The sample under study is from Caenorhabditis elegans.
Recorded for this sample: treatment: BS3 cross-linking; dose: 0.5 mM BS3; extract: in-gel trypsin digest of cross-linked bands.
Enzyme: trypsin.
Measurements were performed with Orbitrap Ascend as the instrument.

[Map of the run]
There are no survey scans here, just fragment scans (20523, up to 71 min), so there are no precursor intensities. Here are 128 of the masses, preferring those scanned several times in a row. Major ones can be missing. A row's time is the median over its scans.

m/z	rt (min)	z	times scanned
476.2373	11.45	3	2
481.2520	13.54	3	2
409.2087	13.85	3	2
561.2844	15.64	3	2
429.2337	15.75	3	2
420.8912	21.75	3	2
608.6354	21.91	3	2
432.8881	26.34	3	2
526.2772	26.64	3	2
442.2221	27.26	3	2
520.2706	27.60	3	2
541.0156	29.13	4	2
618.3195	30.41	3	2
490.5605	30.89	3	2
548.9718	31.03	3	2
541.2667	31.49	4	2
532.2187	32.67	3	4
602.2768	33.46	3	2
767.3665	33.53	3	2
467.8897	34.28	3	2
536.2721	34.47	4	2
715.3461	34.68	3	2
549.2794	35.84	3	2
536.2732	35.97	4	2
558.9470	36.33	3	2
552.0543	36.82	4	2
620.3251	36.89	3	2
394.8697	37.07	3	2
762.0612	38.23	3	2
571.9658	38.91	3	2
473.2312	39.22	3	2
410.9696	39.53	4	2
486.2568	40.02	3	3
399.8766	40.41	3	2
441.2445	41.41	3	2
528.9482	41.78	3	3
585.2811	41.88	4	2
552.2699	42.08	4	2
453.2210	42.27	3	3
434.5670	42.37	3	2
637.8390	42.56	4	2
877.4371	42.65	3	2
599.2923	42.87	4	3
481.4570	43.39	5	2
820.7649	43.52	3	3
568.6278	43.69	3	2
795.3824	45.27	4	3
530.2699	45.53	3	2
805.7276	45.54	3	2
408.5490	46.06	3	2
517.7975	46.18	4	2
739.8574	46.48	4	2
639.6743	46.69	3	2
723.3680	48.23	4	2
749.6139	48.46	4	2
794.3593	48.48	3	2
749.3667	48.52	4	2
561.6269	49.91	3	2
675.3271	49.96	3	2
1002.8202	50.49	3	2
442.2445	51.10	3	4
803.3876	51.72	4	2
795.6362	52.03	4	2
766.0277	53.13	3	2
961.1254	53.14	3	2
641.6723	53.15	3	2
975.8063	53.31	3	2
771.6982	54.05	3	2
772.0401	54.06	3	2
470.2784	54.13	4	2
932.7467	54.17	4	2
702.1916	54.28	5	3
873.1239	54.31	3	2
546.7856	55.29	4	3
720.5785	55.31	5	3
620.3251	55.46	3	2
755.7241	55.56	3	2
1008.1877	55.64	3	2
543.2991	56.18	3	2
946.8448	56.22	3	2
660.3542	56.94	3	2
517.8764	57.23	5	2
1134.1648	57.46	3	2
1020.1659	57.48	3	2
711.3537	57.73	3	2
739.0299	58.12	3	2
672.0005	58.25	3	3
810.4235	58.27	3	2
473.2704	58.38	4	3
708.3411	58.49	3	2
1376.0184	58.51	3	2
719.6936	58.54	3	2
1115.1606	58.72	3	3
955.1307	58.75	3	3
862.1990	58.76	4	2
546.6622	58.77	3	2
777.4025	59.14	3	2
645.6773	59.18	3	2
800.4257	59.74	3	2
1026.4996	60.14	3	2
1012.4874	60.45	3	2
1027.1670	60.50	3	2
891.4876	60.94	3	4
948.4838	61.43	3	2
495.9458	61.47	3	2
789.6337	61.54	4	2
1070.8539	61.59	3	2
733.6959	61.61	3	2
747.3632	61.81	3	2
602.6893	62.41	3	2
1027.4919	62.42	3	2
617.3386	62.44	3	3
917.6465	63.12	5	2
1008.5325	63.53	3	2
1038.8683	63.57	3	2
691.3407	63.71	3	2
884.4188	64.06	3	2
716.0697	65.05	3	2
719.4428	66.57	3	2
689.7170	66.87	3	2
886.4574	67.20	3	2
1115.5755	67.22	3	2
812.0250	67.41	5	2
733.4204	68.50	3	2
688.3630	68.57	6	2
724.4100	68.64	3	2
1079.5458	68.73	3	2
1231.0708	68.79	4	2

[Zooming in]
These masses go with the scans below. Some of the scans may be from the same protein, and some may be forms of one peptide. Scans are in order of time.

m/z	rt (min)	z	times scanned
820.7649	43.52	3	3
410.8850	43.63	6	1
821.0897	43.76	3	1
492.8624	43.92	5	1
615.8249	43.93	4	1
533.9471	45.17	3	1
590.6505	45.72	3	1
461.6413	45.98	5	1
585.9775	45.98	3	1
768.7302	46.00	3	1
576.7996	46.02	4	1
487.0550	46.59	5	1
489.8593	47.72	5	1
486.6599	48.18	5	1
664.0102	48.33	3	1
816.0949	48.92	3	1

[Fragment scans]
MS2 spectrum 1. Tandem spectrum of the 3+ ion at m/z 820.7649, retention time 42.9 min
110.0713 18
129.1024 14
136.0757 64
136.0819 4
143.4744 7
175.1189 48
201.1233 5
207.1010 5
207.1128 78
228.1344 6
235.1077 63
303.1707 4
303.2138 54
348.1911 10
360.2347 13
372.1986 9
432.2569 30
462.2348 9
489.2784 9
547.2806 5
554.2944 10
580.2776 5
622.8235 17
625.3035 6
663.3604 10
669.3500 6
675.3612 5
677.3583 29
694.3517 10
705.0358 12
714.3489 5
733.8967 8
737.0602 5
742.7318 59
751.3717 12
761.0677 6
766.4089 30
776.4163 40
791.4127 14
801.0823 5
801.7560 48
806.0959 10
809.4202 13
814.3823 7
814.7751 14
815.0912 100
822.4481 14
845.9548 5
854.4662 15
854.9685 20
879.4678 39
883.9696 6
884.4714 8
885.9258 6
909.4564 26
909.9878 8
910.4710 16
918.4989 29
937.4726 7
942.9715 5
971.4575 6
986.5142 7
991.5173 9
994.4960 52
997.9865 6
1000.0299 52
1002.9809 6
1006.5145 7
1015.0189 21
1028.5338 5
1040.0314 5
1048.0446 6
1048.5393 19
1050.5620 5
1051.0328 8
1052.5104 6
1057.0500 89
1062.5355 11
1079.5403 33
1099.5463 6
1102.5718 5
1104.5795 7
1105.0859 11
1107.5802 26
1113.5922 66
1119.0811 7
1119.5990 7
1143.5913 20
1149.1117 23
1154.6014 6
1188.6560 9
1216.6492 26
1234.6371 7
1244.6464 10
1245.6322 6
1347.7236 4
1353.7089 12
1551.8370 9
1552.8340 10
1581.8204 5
Candidates:
  YALNYQRPPLHIDK[Carbamidomethyl]FDEKR - 85%
From: Mitotic chromosome and X-chromosome-associated protein mix-1 (mix-1, Q09591)
Fragment annotation: {"815.0912": "parent-17^3+", "1057.0500": "y16^2+", "207.1128": "a2", "1113.5922": "y17^2+", "136.0757": "Y immonium", "235.1077": "b2", "742.7318": "y17^3+", "303.2138": "y2", "994.4960": "y7", "1000.0299": "y15^2+", "175.1189": "y1", "776.4163": "y12^2+", "879.4678": "y6", "1079.5403": "b17^2+", "432.2569": "y3", "766.4089": "y18^3+", "918.4989": "y14^2+", "677.3583": "b11^2+", "909.4564": "b7", "1216.6492": "b10", "1107.5802": "y8", "1149.1117": "y18^2+", "1015.0189": "b16^2+", "854.9685": "y13^2+ isotope", "1143.5913": "b18^2+", "1048.5393": "y16-17^2+", "110.0713": "H immonium", "622.8235": "y9^2+", "854.4662": "y13^2+", "791.4127": "b13^2+", "705.0358": "y16^3+", "1353.7089": "b11", "1105.0859": "y17-17^2+", "1244.6464": "y9", "348.1911": "b3", "694.3517": "y5", "1552.8340": "y12 isotope", "554.2944": "y8^2+", "462.2348": "b4", "991.5173": "y15-17^2+", "1188.6560": "a10", "1551.8370": "y12", "884.4714": "b14^2+ isotope", "909.9878": "y14-17^2+", "733.8967": "b12^2+", "1104.5795": "y17-18^2+", "1006.5145": "b8", "1048.0446": "y16-18^2+", "625.3035": "b5", "883.9696": "b14^2+", "228.1344": "LN internal", "845.9548": "y13-17^2+", "547.2806": "y4", "1581.8204": "b13"}

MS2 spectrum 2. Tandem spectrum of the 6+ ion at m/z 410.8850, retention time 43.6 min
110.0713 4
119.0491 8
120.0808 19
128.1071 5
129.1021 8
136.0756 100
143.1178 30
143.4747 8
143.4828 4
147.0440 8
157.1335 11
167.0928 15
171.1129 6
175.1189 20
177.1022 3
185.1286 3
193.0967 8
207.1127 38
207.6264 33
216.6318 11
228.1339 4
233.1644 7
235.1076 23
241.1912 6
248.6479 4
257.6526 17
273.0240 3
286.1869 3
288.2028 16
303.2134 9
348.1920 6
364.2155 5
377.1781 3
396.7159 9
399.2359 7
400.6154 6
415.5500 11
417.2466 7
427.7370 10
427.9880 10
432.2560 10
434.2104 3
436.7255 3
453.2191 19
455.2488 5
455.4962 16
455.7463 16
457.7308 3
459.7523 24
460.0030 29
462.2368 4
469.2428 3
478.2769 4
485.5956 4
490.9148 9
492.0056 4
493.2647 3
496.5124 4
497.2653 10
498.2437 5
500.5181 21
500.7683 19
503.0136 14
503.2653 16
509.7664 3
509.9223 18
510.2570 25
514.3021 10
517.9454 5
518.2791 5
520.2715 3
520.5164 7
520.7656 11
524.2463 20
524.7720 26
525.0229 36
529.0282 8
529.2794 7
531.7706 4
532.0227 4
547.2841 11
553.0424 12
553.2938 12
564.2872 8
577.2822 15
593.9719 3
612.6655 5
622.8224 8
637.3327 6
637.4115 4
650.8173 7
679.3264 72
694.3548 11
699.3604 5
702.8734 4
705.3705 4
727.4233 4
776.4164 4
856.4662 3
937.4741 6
Same neutral mass as scan 1, in a different charge state. A modification may sit on another residue here, which would move the fragments between the two sites. Recurring here: that scan's b4, y1, y2, y3, y4, y5, y9^2+ and y12^2+.
Candidates:
  YALNYQRPPLH[Carbamidomethyl]IDKFDEKR - 70%
From: Mitotic chromosome and X-chromosome-associated protein mix-1 (mix-1, Q09591), if the peptide is right
Fragment annotation: {"136.0756": "Y immonium", "207.1127": "a2", "207.6264": "y3-18^2+", "235.1076": "b2", "175.1189": "y1", "120.0808": "F immonium", "216.6318": "y3^2+", "547.2841": "y4", "694.3548": "y5", "415.5500": "y9^3+", "432.2560": "y3", "303.2134": "y2", "622.8224": "y9^2+", "937.4741": "y7", "348.1920": "b3", "518.2791": "y12^3+ isotope", "517.9454": "y12^3+", "612.6655": "y14^3+", "485.5956": "y11^3+", "110.0713": "H immonium", "462.2368": "b4", "776.4164": "y12^2+", "469.2428": "y7^2+", "286.1869": "y2-17"}

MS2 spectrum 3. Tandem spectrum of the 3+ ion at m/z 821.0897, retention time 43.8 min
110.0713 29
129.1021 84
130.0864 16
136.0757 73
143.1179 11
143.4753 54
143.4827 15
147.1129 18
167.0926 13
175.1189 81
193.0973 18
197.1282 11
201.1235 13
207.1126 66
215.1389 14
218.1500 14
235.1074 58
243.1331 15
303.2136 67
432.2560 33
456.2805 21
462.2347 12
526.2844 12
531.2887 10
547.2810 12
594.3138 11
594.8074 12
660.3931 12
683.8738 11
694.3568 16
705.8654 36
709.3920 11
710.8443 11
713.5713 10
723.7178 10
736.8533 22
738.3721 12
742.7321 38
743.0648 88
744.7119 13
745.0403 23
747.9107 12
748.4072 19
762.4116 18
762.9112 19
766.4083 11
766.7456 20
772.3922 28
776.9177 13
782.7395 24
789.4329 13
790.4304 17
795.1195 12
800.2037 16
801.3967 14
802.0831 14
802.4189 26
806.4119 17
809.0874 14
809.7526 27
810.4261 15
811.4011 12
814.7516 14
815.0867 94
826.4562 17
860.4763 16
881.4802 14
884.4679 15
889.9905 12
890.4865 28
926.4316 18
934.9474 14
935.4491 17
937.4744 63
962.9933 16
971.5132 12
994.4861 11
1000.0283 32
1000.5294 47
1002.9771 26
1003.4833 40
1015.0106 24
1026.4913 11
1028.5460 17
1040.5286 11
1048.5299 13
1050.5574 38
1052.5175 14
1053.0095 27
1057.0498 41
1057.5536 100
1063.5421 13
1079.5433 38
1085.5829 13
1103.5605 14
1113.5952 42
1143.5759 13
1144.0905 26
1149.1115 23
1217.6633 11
Candidates: no reliable match

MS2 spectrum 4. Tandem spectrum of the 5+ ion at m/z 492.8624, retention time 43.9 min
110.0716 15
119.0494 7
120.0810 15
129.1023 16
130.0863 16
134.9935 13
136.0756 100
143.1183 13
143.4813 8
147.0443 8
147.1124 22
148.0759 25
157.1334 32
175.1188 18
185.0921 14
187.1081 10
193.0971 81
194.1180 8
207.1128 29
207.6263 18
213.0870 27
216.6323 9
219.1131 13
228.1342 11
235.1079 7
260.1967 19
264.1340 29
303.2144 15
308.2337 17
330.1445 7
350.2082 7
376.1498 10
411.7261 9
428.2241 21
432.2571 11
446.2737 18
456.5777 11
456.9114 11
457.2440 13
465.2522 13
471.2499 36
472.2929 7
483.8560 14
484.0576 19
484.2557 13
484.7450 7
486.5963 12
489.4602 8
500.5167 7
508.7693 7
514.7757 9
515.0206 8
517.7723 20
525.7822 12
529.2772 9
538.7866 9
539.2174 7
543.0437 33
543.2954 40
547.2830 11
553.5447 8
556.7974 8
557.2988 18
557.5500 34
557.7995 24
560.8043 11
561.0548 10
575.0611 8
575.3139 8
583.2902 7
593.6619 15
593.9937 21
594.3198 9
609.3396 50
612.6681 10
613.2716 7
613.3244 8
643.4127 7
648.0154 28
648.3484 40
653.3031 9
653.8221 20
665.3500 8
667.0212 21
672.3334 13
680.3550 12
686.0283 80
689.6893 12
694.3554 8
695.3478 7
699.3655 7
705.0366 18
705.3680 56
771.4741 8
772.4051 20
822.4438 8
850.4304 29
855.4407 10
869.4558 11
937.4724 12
Candidates:
  YALNYQRPPLH[Carbamidomethyl]IDKFDEKR - 35%
  [Carbamidomethyl]-YALNYQRPPLHIDKFDEKR - 25%
From: Mitotic chromosome and X-chromosome-associated protein mix-1 (mix-1, Q09591), if the peptide is right
Fragment annotation for the first candidate: {"136.0756": "Y immonium", "207.1128": "a2", "667.0212": "y15^3+", "705.0366": "y16^3+", "207.6263": "y3-18^2+", "175.1188": "y1", "303.2144": "y2", "120.0810": "F immonium", "110.0716": "H immonium", "525.7822": "y8^2+", "937.4724": "y7", "547.2830": "y4", "432.2571": "y3", "612.6681": "y14^3+", "529.2772": "y4-18", "216.6323": "y3^2+", "411.7261": "y6^2+", "822.4438": "y6", "489.4602": "parent-17^5+", "694.3554": "y5", "235.1079": "b2"}

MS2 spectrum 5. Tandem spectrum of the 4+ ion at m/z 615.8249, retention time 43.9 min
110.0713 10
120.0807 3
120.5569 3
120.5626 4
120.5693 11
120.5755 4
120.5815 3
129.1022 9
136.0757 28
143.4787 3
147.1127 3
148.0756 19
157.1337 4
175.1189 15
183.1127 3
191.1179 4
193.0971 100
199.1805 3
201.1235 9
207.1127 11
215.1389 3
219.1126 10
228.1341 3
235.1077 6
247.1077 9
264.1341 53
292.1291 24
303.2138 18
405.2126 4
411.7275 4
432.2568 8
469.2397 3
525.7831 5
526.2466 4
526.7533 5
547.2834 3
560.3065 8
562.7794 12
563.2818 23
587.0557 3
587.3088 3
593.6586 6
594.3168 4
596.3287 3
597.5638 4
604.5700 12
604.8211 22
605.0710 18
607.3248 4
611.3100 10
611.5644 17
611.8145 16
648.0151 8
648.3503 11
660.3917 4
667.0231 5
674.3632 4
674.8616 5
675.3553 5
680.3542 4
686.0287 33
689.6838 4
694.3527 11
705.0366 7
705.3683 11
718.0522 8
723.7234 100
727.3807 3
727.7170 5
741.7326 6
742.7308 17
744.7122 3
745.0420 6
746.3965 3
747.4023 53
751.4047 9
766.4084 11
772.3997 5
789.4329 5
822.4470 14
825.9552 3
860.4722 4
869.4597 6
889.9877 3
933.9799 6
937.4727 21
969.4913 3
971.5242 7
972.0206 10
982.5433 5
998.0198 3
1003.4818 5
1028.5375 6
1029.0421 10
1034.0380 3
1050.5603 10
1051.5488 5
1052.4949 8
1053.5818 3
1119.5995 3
The same neutral mass as scan 1, at another charge. A modification may sit on another residue here, which would move the fragments between the two sites. The peaks in common include scan 1's y1, y2, y3, y4 and y5.
Candidates:
  [Carbamidomethyl]-YALNYQRPPLHIDKFDEKR - 65%
From: Mitotic chromosome and X-chromosome-associated protein mix-1 (mix-1, Q09591), if the peptide is right
Fragment annotation: {"723.7234": "y17^3+", "193.0971": "a1", "264.1341": "a2", "747.4023": "y18^3+", "686.0287": "y16^3+", "136.0757": "Y immonium", "292.1291": "b2", "937.4727": "y7", "303.2138": "y2", "611.5644": "parent-17^4+", "611.8145": "parent-17^4+ isotope", "175.1189": "y1", "822.4470": "y6", "694.3527": "y5", "648.3503": "y15^3+ isotope", "1029.0421": "y16^2+ isotope", "972.0206": "y15^2+ isotope", "110.0713": "H immonium", "1050.5603": "y8", "432.2568": "y3", "648.0151": "y15^3+", "971.5242": "y15^2+", "1028.5375": "y16^2+", "593.6586": "y14^3+", "525.7831": "y8^2+", "411.7275": "y6^2+", "594.3168": "y9^2+", "405.2126": "b3", "889.9877": "y14^2+", "228.1341": "LN internal", "120.0807": "F immonium", "825.9552": "y13^2+", "469.2397": "y7^2+", "547.2834": "y4"}

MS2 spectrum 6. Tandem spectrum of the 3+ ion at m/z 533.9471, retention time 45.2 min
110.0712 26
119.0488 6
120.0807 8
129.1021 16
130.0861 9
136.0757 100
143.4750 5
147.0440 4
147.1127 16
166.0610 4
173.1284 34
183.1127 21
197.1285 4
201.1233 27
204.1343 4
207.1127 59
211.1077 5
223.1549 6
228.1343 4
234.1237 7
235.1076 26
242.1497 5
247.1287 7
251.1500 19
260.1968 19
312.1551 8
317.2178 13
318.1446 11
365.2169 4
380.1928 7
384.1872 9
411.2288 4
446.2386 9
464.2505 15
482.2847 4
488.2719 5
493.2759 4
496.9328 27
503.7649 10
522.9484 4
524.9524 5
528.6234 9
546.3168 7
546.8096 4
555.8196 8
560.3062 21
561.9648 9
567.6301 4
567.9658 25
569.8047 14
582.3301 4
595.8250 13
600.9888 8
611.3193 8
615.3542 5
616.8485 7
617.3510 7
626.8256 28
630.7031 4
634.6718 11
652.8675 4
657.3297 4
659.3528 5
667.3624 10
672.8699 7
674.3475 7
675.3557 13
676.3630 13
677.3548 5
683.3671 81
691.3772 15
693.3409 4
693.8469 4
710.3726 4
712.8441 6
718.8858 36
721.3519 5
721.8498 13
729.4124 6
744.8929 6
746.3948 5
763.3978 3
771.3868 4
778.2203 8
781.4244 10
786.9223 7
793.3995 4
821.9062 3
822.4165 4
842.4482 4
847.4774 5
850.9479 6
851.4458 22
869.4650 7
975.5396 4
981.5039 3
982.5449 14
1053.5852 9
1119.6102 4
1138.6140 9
Compared with scan 1, this peptide measures about 860.45 Da lighter. Shared peaks include scan 1's b2 and b11^2+. Shifted by that mass, divided by the ion's charge: scan 1's y8 to 247.1287 (y2 here), y9 to 384.1872 (y3 here), y12 to 691.3772 (y6 here), y14^2+ to 488.2719 (y8^2+ here), y15^2+ to 569.8047 (y9^2+ here).
Candidates:
  YALNYQRPPLHID - 99%
From: Mitotic chromosome and X-chromosome-associated protein mix-1 (mix-1, Q09591)
Fragment annotation: {"136.0757": "Y immonium", "683.3671": "y11^2+", "207.1127": "a2", "718.8858": "y12^2+", "626.8256": "y10^2+", "235.1076": "b2", "110.0712": "H immonium", "691.3772": "y6", "569.8047": "y9^2+", "384.1872": "y3", "247.1287": "y2", "847.4774": "y7", "677.3548": "b11^2+", "488.2719": "y8^2+", "975.5396": "y8", "710.3726": "y12-17^2+"}

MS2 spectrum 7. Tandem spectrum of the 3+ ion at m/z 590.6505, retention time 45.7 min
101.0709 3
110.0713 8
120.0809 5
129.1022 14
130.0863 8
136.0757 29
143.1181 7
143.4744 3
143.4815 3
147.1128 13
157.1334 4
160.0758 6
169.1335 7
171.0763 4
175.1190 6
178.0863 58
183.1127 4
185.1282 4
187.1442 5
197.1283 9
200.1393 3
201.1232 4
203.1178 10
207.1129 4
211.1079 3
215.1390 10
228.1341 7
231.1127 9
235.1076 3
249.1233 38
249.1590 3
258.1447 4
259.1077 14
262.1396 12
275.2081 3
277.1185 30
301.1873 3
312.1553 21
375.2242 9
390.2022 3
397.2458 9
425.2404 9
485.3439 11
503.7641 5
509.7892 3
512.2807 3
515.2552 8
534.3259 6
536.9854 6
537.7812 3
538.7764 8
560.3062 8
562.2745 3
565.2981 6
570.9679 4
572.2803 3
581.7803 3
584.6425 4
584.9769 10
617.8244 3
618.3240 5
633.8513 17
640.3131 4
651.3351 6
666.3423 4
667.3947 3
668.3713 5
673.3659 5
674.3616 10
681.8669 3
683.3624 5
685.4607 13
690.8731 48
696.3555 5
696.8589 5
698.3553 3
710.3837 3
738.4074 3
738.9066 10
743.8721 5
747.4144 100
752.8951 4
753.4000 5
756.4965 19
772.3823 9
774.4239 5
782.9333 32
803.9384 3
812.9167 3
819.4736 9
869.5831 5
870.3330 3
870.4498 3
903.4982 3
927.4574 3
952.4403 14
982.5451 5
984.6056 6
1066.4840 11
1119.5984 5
Candidates:
  [Acetyl]-YALNYQRPPLHIDK - 80%
From: Mitotic chromosome and X-chromosome-associated protein mix-1 (mix-1, Q09591), if the peptide is right
Fragment annotation: {"747.4144": "y12^2+", "178.0863": "a1", "690.8731": "y11^2+", "249.1233": "a2", "782.9333": "y13^2+", "277.1185": "b2", "136.0757": "Y immonium", "633.8513": "y10^2+", "259.1077": "b2-18", "129.1022": "y1-18", "147.1128": "y1", "262.1396": "y2", "584.9769": "parent-17^3+", "738.9066": "y12-17^2+", "819.4736": "y7", "375.2242": "y3", "130.0863": "y1-17", "110.0713": "H immonium", "228.1341": "LN internal", "774.4239": "y13-17^2+", "673.3659": "PPLHID internal", "157.1334": "AL-28 internal", "584.6425": "parent-18^3+", "185.1282": "AL internal", "681.8669": "y11-18^2+", "390.2022": "b3", "562.2745": "NYQR internal", "101.0709": "Q immonium", "200.1393": "LN-28 internal", "512.2807": "y4", "698.3553": "b11^2+", "738.4074": "y12-18^2+"}

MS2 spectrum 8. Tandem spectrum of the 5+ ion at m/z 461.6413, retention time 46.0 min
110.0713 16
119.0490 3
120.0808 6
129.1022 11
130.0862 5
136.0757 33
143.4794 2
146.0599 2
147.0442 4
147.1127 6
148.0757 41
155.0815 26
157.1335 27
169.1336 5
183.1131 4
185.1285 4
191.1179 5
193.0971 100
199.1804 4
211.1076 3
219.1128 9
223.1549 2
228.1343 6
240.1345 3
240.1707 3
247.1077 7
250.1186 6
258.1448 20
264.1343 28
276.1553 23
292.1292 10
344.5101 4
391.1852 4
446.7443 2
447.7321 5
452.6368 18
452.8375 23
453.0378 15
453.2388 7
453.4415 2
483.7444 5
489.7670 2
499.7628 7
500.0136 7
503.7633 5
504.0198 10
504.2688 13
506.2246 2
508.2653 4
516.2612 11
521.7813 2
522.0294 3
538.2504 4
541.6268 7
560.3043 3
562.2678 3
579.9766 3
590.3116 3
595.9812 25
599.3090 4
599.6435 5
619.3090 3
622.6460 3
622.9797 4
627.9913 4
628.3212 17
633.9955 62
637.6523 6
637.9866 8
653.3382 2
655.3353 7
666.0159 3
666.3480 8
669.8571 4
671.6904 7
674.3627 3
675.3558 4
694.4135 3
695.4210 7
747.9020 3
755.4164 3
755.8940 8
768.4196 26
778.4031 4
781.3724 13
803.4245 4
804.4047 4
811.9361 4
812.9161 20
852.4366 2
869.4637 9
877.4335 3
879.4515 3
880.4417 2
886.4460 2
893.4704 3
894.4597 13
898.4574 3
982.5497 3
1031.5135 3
Compared with scan 1, the neutral mass is about 156.10 Da lighter. Moved by the same mass: scan 1's y2 to 147.1127 (y1 here), y3 to 276.1553 (y2 here), y4 to 391.1852 (y3 here), y5 to 538.2504 (y4 here).
Candidates:
  [Carbamidomethyl]-YALNYQRPPLHIDKFDEK - 70%
From: Mitotic chromosome and X-chromosome-associated protein mix-1 (mix-1, Q09591), if the peptide is right
Fragment annotation: {"193.0971": "a1", "633.9955": "y15^3+", "136.0757": "Y immonium", "264.1343": "a2", "157.1335": "AL-28 internal", "595.9812": "y14^3+", "276.1553": "y2", "258.1448": "y2-18", "110.0713": "H immonium", "781.3724": "y6", "894.4597": "y7", "516.2612": "y8^2+", "129.1022": "y1-18", "292.1292": "b2", "666.3480": "y5", "541.6268": "y13^3+", "671.6904": "y16^3+", "147.1127": "y1", "120.0808": "F immonium", "228.1343": "LN internal", "447.7321": "y7^2+", "130.0862": "y1-17", "483.7444": "b7^2+", "538.2504": "y4", "669.8571": "y11^2+", "391.1852": "y3", "811.9361": "y13^2+", "185.1285": "AL internal", "803.4245": "y13-17^2+", "344.5101": "y8^3+", "747.9020": "y12^2+", "877.4335": "y7-17", "893.4704": "y14^2+", "1031.5135": "y8", "506.2246": "DKFD internal"}

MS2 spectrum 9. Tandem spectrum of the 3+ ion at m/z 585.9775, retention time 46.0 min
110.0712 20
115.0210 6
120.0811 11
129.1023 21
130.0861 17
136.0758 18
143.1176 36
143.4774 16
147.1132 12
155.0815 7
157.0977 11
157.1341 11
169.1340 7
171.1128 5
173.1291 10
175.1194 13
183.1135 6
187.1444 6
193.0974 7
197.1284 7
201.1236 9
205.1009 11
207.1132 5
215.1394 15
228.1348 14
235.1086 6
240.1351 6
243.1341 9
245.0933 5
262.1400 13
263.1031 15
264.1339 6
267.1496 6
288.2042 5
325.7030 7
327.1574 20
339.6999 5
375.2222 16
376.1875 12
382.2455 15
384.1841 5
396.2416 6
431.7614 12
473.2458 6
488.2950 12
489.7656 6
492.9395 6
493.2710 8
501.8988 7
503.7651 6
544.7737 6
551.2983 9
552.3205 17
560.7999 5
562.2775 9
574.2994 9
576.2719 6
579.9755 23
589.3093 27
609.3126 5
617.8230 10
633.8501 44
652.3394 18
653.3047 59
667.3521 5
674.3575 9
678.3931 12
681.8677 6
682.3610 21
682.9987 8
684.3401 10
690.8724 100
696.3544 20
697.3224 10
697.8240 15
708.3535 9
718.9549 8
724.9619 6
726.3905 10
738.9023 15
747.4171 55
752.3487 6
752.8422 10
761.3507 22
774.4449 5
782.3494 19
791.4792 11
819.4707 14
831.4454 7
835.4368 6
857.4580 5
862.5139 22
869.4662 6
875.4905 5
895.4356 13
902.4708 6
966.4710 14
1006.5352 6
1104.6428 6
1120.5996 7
Candidates:
  [Formyl]-YALNYQRPPLHIDK - 85%
From: Mitotic chromosome and X-chromosome-associated protein mix-1 (mix-1, Q09591)
Fragment annotation: {"690.8724": "y11^2+", "747.4171": "y12^2+", "633.8501": "y10^2+", "579.9755": "parent-18^3+", "129.1023": "y1-18", "110.0712": "H immonium", "136.0758": "Y immonium", "130.0861": "y1-17", "552.3205": "y9^2+", "375.2222": "y3", "263.1031": "b2", "819.4707": "y7", "262.1400": "y2", "488.2950": "y8^2+", "376.1875": "b3", "147.1132": "y1", "562.2775": "NYQR internal", "681.8677": "y11-18^2+", "235.1086": "a2", "245.0933": "b2-18"}

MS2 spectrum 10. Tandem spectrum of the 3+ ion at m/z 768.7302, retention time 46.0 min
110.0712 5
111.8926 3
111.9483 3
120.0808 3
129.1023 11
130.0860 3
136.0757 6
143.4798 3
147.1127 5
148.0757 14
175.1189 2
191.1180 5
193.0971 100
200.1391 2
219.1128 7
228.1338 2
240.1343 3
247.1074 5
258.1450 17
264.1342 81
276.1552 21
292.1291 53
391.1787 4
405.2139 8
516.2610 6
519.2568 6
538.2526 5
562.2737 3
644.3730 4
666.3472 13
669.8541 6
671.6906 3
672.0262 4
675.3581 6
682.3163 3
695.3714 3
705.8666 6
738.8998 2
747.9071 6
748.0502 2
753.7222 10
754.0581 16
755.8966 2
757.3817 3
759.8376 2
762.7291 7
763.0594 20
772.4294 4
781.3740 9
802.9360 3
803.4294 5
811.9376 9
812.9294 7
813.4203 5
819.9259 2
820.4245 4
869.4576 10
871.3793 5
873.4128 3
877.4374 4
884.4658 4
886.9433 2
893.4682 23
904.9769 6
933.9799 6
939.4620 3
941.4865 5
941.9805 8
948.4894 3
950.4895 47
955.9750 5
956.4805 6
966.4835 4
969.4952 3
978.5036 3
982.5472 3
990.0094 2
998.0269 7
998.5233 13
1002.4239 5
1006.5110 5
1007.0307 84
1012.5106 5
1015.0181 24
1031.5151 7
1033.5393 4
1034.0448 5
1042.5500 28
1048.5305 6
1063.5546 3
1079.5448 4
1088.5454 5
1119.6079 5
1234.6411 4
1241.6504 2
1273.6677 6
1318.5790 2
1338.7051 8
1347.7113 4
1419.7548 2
Against scan 1, this peptide measures about 156.10 Da lighter. Recurring here: scan 1's b16^2+ and b17^2+. Moved by the same mass: that scan's y2 to 147.1127 (y1 here), y3 to 276.1552 (y2 here), y4 to 391.1787 (y3 here), y5 to 538.2526 (y4 here).
Candidates:
  [Carbamidomethyl]-YALNYQRPPLHIDKFDEK - 85%
From: Mitotic chromosome and X-chromosome-associated protein mix-1 (mix-1, Q09591)
Fragment annotation: {"193.0971": "a1", "1007.0307": "y16^2+", "264.1342": "a2", "292.1291": "b2", "950.4895": "y15^2+", "1042.5500": "y17^2+", "1015.0181": "b16^2+", "893.4682": "y14^2+", "276.1552": "y2", "763.0594": "parent-17^3+", "258.1450": "y2-18", "998.5233": "y16-17^2+", "666.3472": "y5", "129.1023": "y1-18", "811.9376": "y13^2+", "781.3740": "y6", "1338.7051": "y11", "405.2139": "b3", "941.9805": "y15-17^2+", "998.0269": "y16-18^2+", "1031.5151": "y8", "762.7291": "parent-18^3+", "519.2568": "b4", "747.9071": "y12^2+", "136.0757": "Y immonium", "669.8541": "y11^2+", "705.8666": "b11^2+", "516.2610": "y8^2+", "1273.6677": "b10", "538.2526": "y4", "147.1127": "y1", "803.4294": "y13-17^2+", "1034.0448": "y17-17^2+", "941.4865": "y15-18^2+", "110.0712": "H immonium", "1006.5110": "b16-17^2+", "966.4835": "b7", "672.0262": "y16^3+ isotope", "1079.5448": "b17^2+", "877.4374": "y7-17", "884.4658": "y14-18^2+", "820.4245": "b13^2+ isotope", "391.1787": "y3", "1033.5393": "y17-18^2+", "682.3163": "b5", "562.2737": "NYQR internal", "130.0860": "y1-17", "671.6906": "y16^3+", "120.0808": "F immonium", "802.9360": "y13-18^2+", "695.3714": "y17^3+", "1241.6504": "y10", "738.8998": "y12-18^2+", "819.9259": "b13^2+", "228.1338": "LN internal", "200.1391": "LN-28 internal"}

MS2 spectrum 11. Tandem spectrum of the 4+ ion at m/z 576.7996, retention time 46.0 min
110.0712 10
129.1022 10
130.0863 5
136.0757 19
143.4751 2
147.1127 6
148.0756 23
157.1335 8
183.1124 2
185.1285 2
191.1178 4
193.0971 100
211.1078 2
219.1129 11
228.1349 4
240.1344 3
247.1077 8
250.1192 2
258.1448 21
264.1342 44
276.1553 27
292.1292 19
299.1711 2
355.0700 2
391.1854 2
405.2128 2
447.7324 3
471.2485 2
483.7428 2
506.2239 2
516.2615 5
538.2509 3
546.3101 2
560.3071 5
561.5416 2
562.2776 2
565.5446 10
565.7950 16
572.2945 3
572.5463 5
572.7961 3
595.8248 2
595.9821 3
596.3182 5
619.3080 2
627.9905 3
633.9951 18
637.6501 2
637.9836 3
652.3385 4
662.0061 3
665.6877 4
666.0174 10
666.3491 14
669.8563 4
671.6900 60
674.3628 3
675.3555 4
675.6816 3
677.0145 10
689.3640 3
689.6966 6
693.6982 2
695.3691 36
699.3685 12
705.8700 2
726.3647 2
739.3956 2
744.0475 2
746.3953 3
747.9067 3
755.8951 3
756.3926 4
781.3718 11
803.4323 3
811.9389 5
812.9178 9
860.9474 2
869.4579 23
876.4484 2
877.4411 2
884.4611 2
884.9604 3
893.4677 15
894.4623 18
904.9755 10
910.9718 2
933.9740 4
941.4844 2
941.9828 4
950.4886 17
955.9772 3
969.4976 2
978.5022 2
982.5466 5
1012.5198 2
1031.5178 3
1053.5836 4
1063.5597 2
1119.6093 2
The same neutral mass as scan 10, at another charge and at about the same time. The peaks in common include scan 10's y8^2+, y11^2+, y12^2+, y13^2+, y14^2+, y15^2+, y16^3+ and y17^3+.
Candidates:
  [Carbamidomethyl]-YALNYQRPPLHIDKFDEK - 80%
From: Mitotic chromosome and X-chromosome-associated protein mix-1 (mix-1, Q09591), if the peptide is right
Fragment annotation: {"193.0971": "a1", "671.6900": "y16^3+", "264.1342": "a2", "695.3691": "y17^3+", "276.1553": "y2", "258.1448": "y2-18", "136.0757": "Y immonium", "292.1292": "b2", "894.4623": "y7", "633.9951": "y15^3+", "950.4886": "y15^2+", "893.4677": "y14^2+", "666.3491": "y5", "781.3718": "y6", "110.0712": "H immonium", "677.0145": "b16^3+", "129.1022": "y1-18", "157.1335": "AL-28 internal", "147.1127": "y1", "811.9389": "y13^2+", "572.5463": "parent-17^4+", "596.3182": "y14^3+ isotope", "130.0863": "y1-17", "516.2615": "y8^2+", "669.8563": "y11^2+", "228.1349": "LN internal", "941.9828": "y15-17^2+", "747.9067": "y12^2+", "595.9821": "y14^3+", "1031.5178": "y8", "538.2509": "y4", "447.7324": "y7^2+", "572.7961": "parent-17^4+ isotope", "884.9604": "y14-17^2+", "572.2945": "parent-18^4+", "185.1285": "AL internal", "884.4611": "y14-18^2+", "705.8700": "b11^2+", "506.2239": "DKFD internal", "876.4484": "y7-18", "405.2128": "b3", "562.2776": "NYQR internal", "299.1711": "ALN internal", "483.7428": "b7^2+", "941.4844": "y15-18^2+", "739.3956": "y12-17^2+", "391.1854": "y3"}

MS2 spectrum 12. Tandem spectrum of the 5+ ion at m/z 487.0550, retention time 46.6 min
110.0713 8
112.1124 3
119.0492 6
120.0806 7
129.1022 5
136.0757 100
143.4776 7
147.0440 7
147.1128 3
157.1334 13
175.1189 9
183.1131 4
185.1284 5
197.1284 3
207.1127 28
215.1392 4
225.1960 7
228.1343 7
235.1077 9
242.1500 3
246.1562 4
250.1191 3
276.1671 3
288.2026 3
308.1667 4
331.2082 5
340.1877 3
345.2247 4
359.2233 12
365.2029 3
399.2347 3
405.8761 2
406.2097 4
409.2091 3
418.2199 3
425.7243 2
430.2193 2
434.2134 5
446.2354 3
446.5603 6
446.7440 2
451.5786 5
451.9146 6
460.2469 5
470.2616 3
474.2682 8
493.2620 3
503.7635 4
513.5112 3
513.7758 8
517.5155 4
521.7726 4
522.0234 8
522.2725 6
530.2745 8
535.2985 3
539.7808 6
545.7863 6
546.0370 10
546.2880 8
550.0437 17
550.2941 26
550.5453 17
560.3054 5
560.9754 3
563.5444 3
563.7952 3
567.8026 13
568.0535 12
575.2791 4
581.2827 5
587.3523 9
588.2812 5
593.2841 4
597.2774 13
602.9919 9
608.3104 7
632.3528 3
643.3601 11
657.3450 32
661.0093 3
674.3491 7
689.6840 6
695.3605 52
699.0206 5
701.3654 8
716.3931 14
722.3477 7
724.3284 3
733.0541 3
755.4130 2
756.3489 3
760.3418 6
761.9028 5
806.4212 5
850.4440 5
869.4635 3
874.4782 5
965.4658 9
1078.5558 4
Compared with scan 1, this peptide measures about 29.03 Da lighter. The peaks in common include scan 1's b2 and y1. Moved by the same mass, divided by the ion's charge: scan 1's y6 to 850.4440, y7 to 965.4658, y8 to 1078.5558, y8^2+ to 539.7808, y9^2+ to 608.3104.
Candidates:
  YALNYQRPPLHIDKFDEK[Formyl]R - 90%
From: Mitotic chromosome and X-chromosome-associated protein mix-1 (mix-1, Q09591)
Fragment annotation: {"136.0757": "Y immonium", "695.3605": "y16^3+", "657.3450": "y15^3+", "207.1127": "a2", "157.1334": "AL-28 internal", "602.9919": "y14^3+", "965.4658": "y7", "235.1077": "b2", "175.1189": "y1", "110.0713": "H immonium", "120.0806": "F immonium", "722.3477": "y5", "608.3104": "y9^2+", "228.1343": "LN internal", "539.7808": "y8^2+", "560.3054": "y13^3+", "185.1284": "AL internal", "850.4440": "y6", "331.2082": "y2", "460.2469": "y3", "761.9028": "y12^2+", "503.7635": "b8^2+", "575.2791": "y4", "1078.5558": "y8", "733.0541": "y17^3+", "405.8761": "y9^3+", "425.7243": "y6^2+"}

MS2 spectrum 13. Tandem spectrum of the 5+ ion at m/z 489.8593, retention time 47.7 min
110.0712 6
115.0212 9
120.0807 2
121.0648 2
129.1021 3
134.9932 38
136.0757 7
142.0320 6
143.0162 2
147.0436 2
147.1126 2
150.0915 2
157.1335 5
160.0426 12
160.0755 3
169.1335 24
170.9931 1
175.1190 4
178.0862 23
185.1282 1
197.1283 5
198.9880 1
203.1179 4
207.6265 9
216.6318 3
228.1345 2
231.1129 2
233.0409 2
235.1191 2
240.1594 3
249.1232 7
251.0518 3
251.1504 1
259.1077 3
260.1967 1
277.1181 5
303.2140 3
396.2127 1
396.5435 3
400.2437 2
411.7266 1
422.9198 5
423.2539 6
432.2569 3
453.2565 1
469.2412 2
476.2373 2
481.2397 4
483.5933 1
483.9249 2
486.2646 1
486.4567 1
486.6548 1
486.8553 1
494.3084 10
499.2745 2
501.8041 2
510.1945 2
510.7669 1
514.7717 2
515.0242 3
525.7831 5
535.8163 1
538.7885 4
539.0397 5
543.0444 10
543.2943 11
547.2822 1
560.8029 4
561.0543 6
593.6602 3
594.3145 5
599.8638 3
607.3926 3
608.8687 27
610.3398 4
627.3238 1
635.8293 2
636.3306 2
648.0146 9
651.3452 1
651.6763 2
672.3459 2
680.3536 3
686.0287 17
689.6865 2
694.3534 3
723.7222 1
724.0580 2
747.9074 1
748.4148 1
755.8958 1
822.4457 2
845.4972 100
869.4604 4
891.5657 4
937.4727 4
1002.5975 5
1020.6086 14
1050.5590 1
Compared with scan 1, this peptide measures about 15.01 Da lighter. Shared peaks include scan 1's y1, y2, y3, y4 and y5.
Candidates:
  [Acetyl]-YALNYQRPPLHIDKFDEKR - 80%
From: Mitotic chromosome and X-chromosome-associated protein mix-1 (mix-1, Q09591), if the peptide is right
Fragment annotation: {"178.0862": "a1", "686.0287": "y16^3+", "648.0146": "y15^3+", "207.6265": "y3-18^2+", "249.1232": "a2", "136.0757": "Y immonium", "110.0712": "H immonium", "594.3145": "y9^2+", "525.7831": "y8^2+", "277.1181": "b2", "175.1190": "y1", "937.4727": "y7", "259.1077": "b2-18", "593.6602": "y14^3+", "396.5435": "y9^3+", "303.2140": "y2", "694.3534": "y5", "432.2569": "y3", "216.6318": "y3^2+", "724.0580": "y17^3+ isotope", "822.4457": "y6", "120.0807": "F immonium", "476.2373": "b7^2+", "469.2412": "y7^2+", "1050.5590": "y8", "547.2822": "y4", "486.6548": "parent-17^5+ isotope", "748.4148": "y12^2+ isotope", "723.7222": "y17^3+", "747.9074": "y12^2+", "486.8553": "parent-17^5+ 2nd isotope", "411.7266": "y6^2+", "486.4567": "parent-17^5+"}

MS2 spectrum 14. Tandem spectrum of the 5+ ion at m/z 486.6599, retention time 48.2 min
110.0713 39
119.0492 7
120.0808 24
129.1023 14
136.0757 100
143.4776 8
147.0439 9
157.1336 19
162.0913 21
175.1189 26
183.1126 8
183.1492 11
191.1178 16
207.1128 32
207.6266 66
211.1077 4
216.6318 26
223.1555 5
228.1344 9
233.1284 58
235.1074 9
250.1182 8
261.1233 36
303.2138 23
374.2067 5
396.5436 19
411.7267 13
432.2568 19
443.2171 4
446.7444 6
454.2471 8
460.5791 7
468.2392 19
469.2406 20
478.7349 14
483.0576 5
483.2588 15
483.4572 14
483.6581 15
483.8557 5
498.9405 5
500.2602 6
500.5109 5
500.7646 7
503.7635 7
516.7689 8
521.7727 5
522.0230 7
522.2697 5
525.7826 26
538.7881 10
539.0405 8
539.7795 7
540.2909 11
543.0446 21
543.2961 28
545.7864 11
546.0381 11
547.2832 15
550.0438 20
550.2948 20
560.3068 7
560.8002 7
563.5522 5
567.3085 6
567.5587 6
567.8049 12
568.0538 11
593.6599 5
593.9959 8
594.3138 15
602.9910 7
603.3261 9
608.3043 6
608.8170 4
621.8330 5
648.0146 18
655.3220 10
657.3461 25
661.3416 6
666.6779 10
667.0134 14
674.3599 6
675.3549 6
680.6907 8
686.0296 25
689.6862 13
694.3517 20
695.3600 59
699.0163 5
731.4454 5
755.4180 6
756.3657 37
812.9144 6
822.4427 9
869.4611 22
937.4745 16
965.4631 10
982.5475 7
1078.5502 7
Against scan 1, the neutral mass is about 31.01 Da lighter. Recurring here: scan 1's y1, y2, y3, y4 and y5.
Candidates:
  [Delta:H(2)C(2)]-YALNYQRPPLHIDKFDEKR - 80%
From: Mitotic chromosome and X-chromosome-associated protein mix-1 (mix-1, Q09591), if the peptide is right
Fragment annotation: {"136.0757": "Y immonium", "207.6266": "y3-18^2+", "233.1284": "a2", "110.0713": "H immonium", "261.1233": "b2", "525.7826": "y8^2+", "175.1189": "y1", "216.6318": "y3^2+", "686.0296": "y16^3+", "120.0808": "F immonium", "303.2138": "y2", "162.0913": "a1", "469.2406": "y7^2+", "694.3517": "y5", "468.2392": "b7^2+", "396.5436": "y9^3+", "432.2568": "y3", "648.0146": "y15^3+", "937.4745": "y7", "594.3138": "y9^2+", "547.2832": "y4", "483.6581": "parent-17^5+ 2nd isotope", "483.2588": "parent-17^5+", "483.4572": "parent-17^5+ isotope", "667.0134": "b16^3+ isotope", "411.7267": "y6^2+", "666.6779": "b16^3+", "822.4427": "y6", "228.1344": "LN internal", "593.9959": "y14^3+ isotope", "516.7689": "b8^2+", "460.5791": "b11^3+", "374.2067": "b3", "621.8330": "b10^2+", "593.6599": "y14^3+", "483.0576": "parent-18^5+", "498.9405": "y12^3+", "483.8557": "parent-17^5+ 3rd isotope"}

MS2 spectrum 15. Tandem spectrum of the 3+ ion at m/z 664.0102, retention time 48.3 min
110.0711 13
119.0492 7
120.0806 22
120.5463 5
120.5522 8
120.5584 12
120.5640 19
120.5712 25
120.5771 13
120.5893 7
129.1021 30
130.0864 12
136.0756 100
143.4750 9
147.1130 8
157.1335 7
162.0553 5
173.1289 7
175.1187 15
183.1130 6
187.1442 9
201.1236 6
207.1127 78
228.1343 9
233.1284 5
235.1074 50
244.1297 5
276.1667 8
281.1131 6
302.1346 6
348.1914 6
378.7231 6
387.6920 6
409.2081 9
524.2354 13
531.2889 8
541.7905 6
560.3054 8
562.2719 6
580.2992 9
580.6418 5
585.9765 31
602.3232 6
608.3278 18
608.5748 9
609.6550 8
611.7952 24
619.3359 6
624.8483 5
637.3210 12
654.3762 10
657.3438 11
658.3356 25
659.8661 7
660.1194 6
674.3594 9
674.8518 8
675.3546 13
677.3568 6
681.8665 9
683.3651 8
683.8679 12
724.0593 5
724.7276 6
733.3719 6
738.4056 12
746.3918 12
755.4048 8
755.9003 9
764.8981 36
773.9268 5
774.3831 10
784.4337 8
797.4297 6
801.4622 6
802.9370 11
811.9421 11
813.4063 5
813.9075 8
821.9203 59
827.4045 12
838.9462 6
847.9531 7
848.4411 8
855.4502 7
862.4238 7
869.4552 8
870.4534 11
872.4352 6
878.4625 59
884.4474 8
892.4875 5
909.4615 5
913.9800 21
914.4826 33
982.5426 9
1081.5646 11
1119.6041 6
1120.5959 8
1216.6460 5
Against scan 6, the neutral mass is about 390.19 Da heavier. The peaks in common include scan 6's b2 and b11^2+. Moved by the same mass, divided by the ion's charge: scan 6's y2 to 637.3210 (y5 here), y3 to 774.3831 (y6 here), y6 to 1081.5646 (y9 here), y8^2+ to 683.3651 (y11^2+ here), y9^2+ to 764.8981 (y12^2+ here).
Candidates:
  YALNYQRPPLHIDKFD - 99%
From: Mitotic chromosome and X-chromosome-associated protein mix-1 (mix-1, Q09591)
Fragment annotation: {"136.0756": "Y immonium", "207.1127": "a2", "821.9203": "y13^2+", "878.4625": "y14^2+", "235.1074": "b2", "764.8981": "y12^2+", "914.4826": "y15^2+ isotope", "585.9765": "y14^3+", "658.3356": "parent-17^3+", "120.0806": "F immonium", "913.9800": "y15^2+", "110.0711": "H immonium", "524.2354": "y4", "683.8679": "y11^2+ isotope", "637.3210": "y5", "1081.5646": "y9", "774.3831": "y6", "674.3594": "y11-18^2+", "409.2081": "y3", "755.9003": "y12-18^2+", "228.1343": "LN internal", "813.9075": "y13-17^2+ isotope", "869.4552": "y7-18", "683.3651": "y11^2+", "674.8518": "y11-17^2+", "609.6550": "y15^3+", "281.1131": "y2", "387.6920": "y6^2+", "562.2719": "NYQR internal", "619.3359": "y10^2+", "348.1914": "b3", "677.3568": "b11^2+", "244.1297": "DK internal", "813.4063": "y13-17^2+", "909.4615": "b7", "1216.6460": "b10"}

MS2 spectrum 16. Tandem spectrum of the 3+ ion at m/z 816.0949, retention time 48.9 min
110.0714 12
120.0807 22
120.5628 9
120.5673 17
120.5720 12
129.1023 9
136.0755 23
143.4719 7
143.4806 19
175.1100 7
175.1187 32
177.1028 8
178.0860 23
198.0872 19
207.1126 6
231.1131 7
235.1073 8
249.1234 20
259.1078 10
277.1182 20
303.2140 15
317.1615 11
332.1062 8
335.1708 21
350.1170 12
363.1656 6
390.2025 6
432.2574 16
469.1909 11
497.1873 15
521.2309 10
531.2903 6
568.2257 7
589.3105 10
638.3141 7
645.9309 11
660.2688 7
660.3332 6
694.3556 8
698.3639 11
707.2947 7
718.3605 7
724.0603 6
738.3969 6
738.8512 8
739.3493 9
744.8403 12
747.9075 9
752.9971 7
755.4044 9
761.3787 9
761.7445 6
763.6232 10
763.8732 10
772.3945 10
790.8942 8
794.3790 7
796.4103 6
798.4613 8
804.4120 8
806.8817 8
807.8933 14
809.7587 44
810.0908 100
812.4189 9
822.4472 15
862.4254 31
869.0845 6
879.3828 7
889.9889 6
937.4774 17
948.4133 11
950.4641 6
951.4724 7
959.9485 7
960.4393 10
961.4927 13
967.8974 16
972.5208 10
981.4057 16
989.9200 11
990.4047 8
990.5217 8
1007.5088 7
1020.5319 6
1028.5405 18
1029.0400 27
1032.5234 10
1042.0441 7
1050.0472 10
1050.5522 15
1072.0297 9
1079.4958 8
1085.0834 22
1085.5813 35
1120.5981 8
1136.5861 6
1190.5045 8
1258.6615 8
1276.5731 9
Compared with scan 1, the neutral mass is about 14.01 Da lighter. Recurring here: scan 1's y1, y2, y3 and y5. Moved by the same mass, divided by the ion's charge: that scan's b18^2+ to 1136.5861.
Candidates:
  [Carbamyl]-YALNYQRPPLHIDKFDEKR - 85%
From: Mitotic chromosome and X-chromosome-associated protein mix-1 (mix-1, Q09591)
Fragment annotation: {"810.0908": "parent-18^3+", "1085.5813": "y17^2+ isotope", "175.1187": "y1", "1029.0400": "y16^2+ isotope", "136.0755": "Y immonium", "120.0807": "F immonium", "1085.0834": "y17^2+", "1028.5405": "y16^2+", "937.4774": "y7", "432.2574": "y3", "1050.5522": "y8", "822.4472": "y6", "303.2140": "y2", "110.0714": "H immonium", "747.9075": "y12^2+", "755.4044": "b12^2+", "694.3556": "y5", "804.4120": "b13-17^2+", "1120.5981": "y18^2+", "889.9889": "y14^2+", "1136.5861": "b18^2+"}

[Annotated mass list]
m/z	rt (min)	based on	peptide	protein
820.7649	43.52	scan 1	YALNYQRPPLHIDK[Carbamidomethyl]FDEKR	mix-1
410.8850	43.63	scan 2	YALNYQRPPLH[Carbamidomethyl]IDKFDEKR (uncertain)	mix-1, if the peptide is right
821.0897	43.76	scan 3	unlabelled	-
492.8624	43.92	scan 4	YALNYQRPPLH[Carbamidomethyl]IDKFDEKR (only a guess)	mix-1, if the peptide is right
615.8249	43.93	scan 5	[Carbamidomethyl]-YALNYQRPPLHIDKFDEKR (uncertain)	mix-1, if the peptide is right
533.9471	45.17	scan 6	YALNYQRPPLHID	mix-1
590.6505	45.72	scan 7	[Acetyl]-YALNYQRPPLHIDK (uncertain)	mix-1, if the peptide is right
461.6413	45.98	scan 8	[Carbamidomethyl]-YALNYQRPPLHIDKFDEK (uncertain)	mix-1, if the peptide is right
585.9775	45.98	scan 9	[Formyl]-YALNYQRPPLHIDK	mix-1
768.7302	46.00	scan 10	[Carbamidomethyl]-YALNYQRPPLHIDKFDEK	mix-1
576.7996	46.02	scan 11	[Carbamidomethyl]-YALNYQRPPLHIDKFDEK (uncertain)	mix-1, if the peptide is right
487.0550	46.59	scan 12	YALNYQRPPLHIDKFDEK[Formyl]R	mix-1
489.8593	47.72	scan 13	[Acetyl]-YALNYQRPPLHIDKFDEKR (uncertain)	mix-1, if the peptide is right
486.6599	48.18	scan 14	[Delta:H(2)C(2)]-YALNYQRPPLHIDKFDEKR (uncertain)	mix-1, if the peptide is right
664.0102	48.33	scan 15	YALNYQRPPLHIDKFD	mix-1
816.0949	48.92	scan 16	[Carbamyl]-YALNYQRPPLHIDKFDEKR	mix-1

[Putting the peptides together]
- Scans 1, 6, 9, 10, 12, 15 and 16: 5 peptides of Mitotic chromosome and X-chromosome-associated protein mix-1 (mix-1, Q09591). These scans cover residues 507-525 of its 1244 residues. Scans 2, 4, 5, 7, 8, 11, 13 and 14 may belong here too.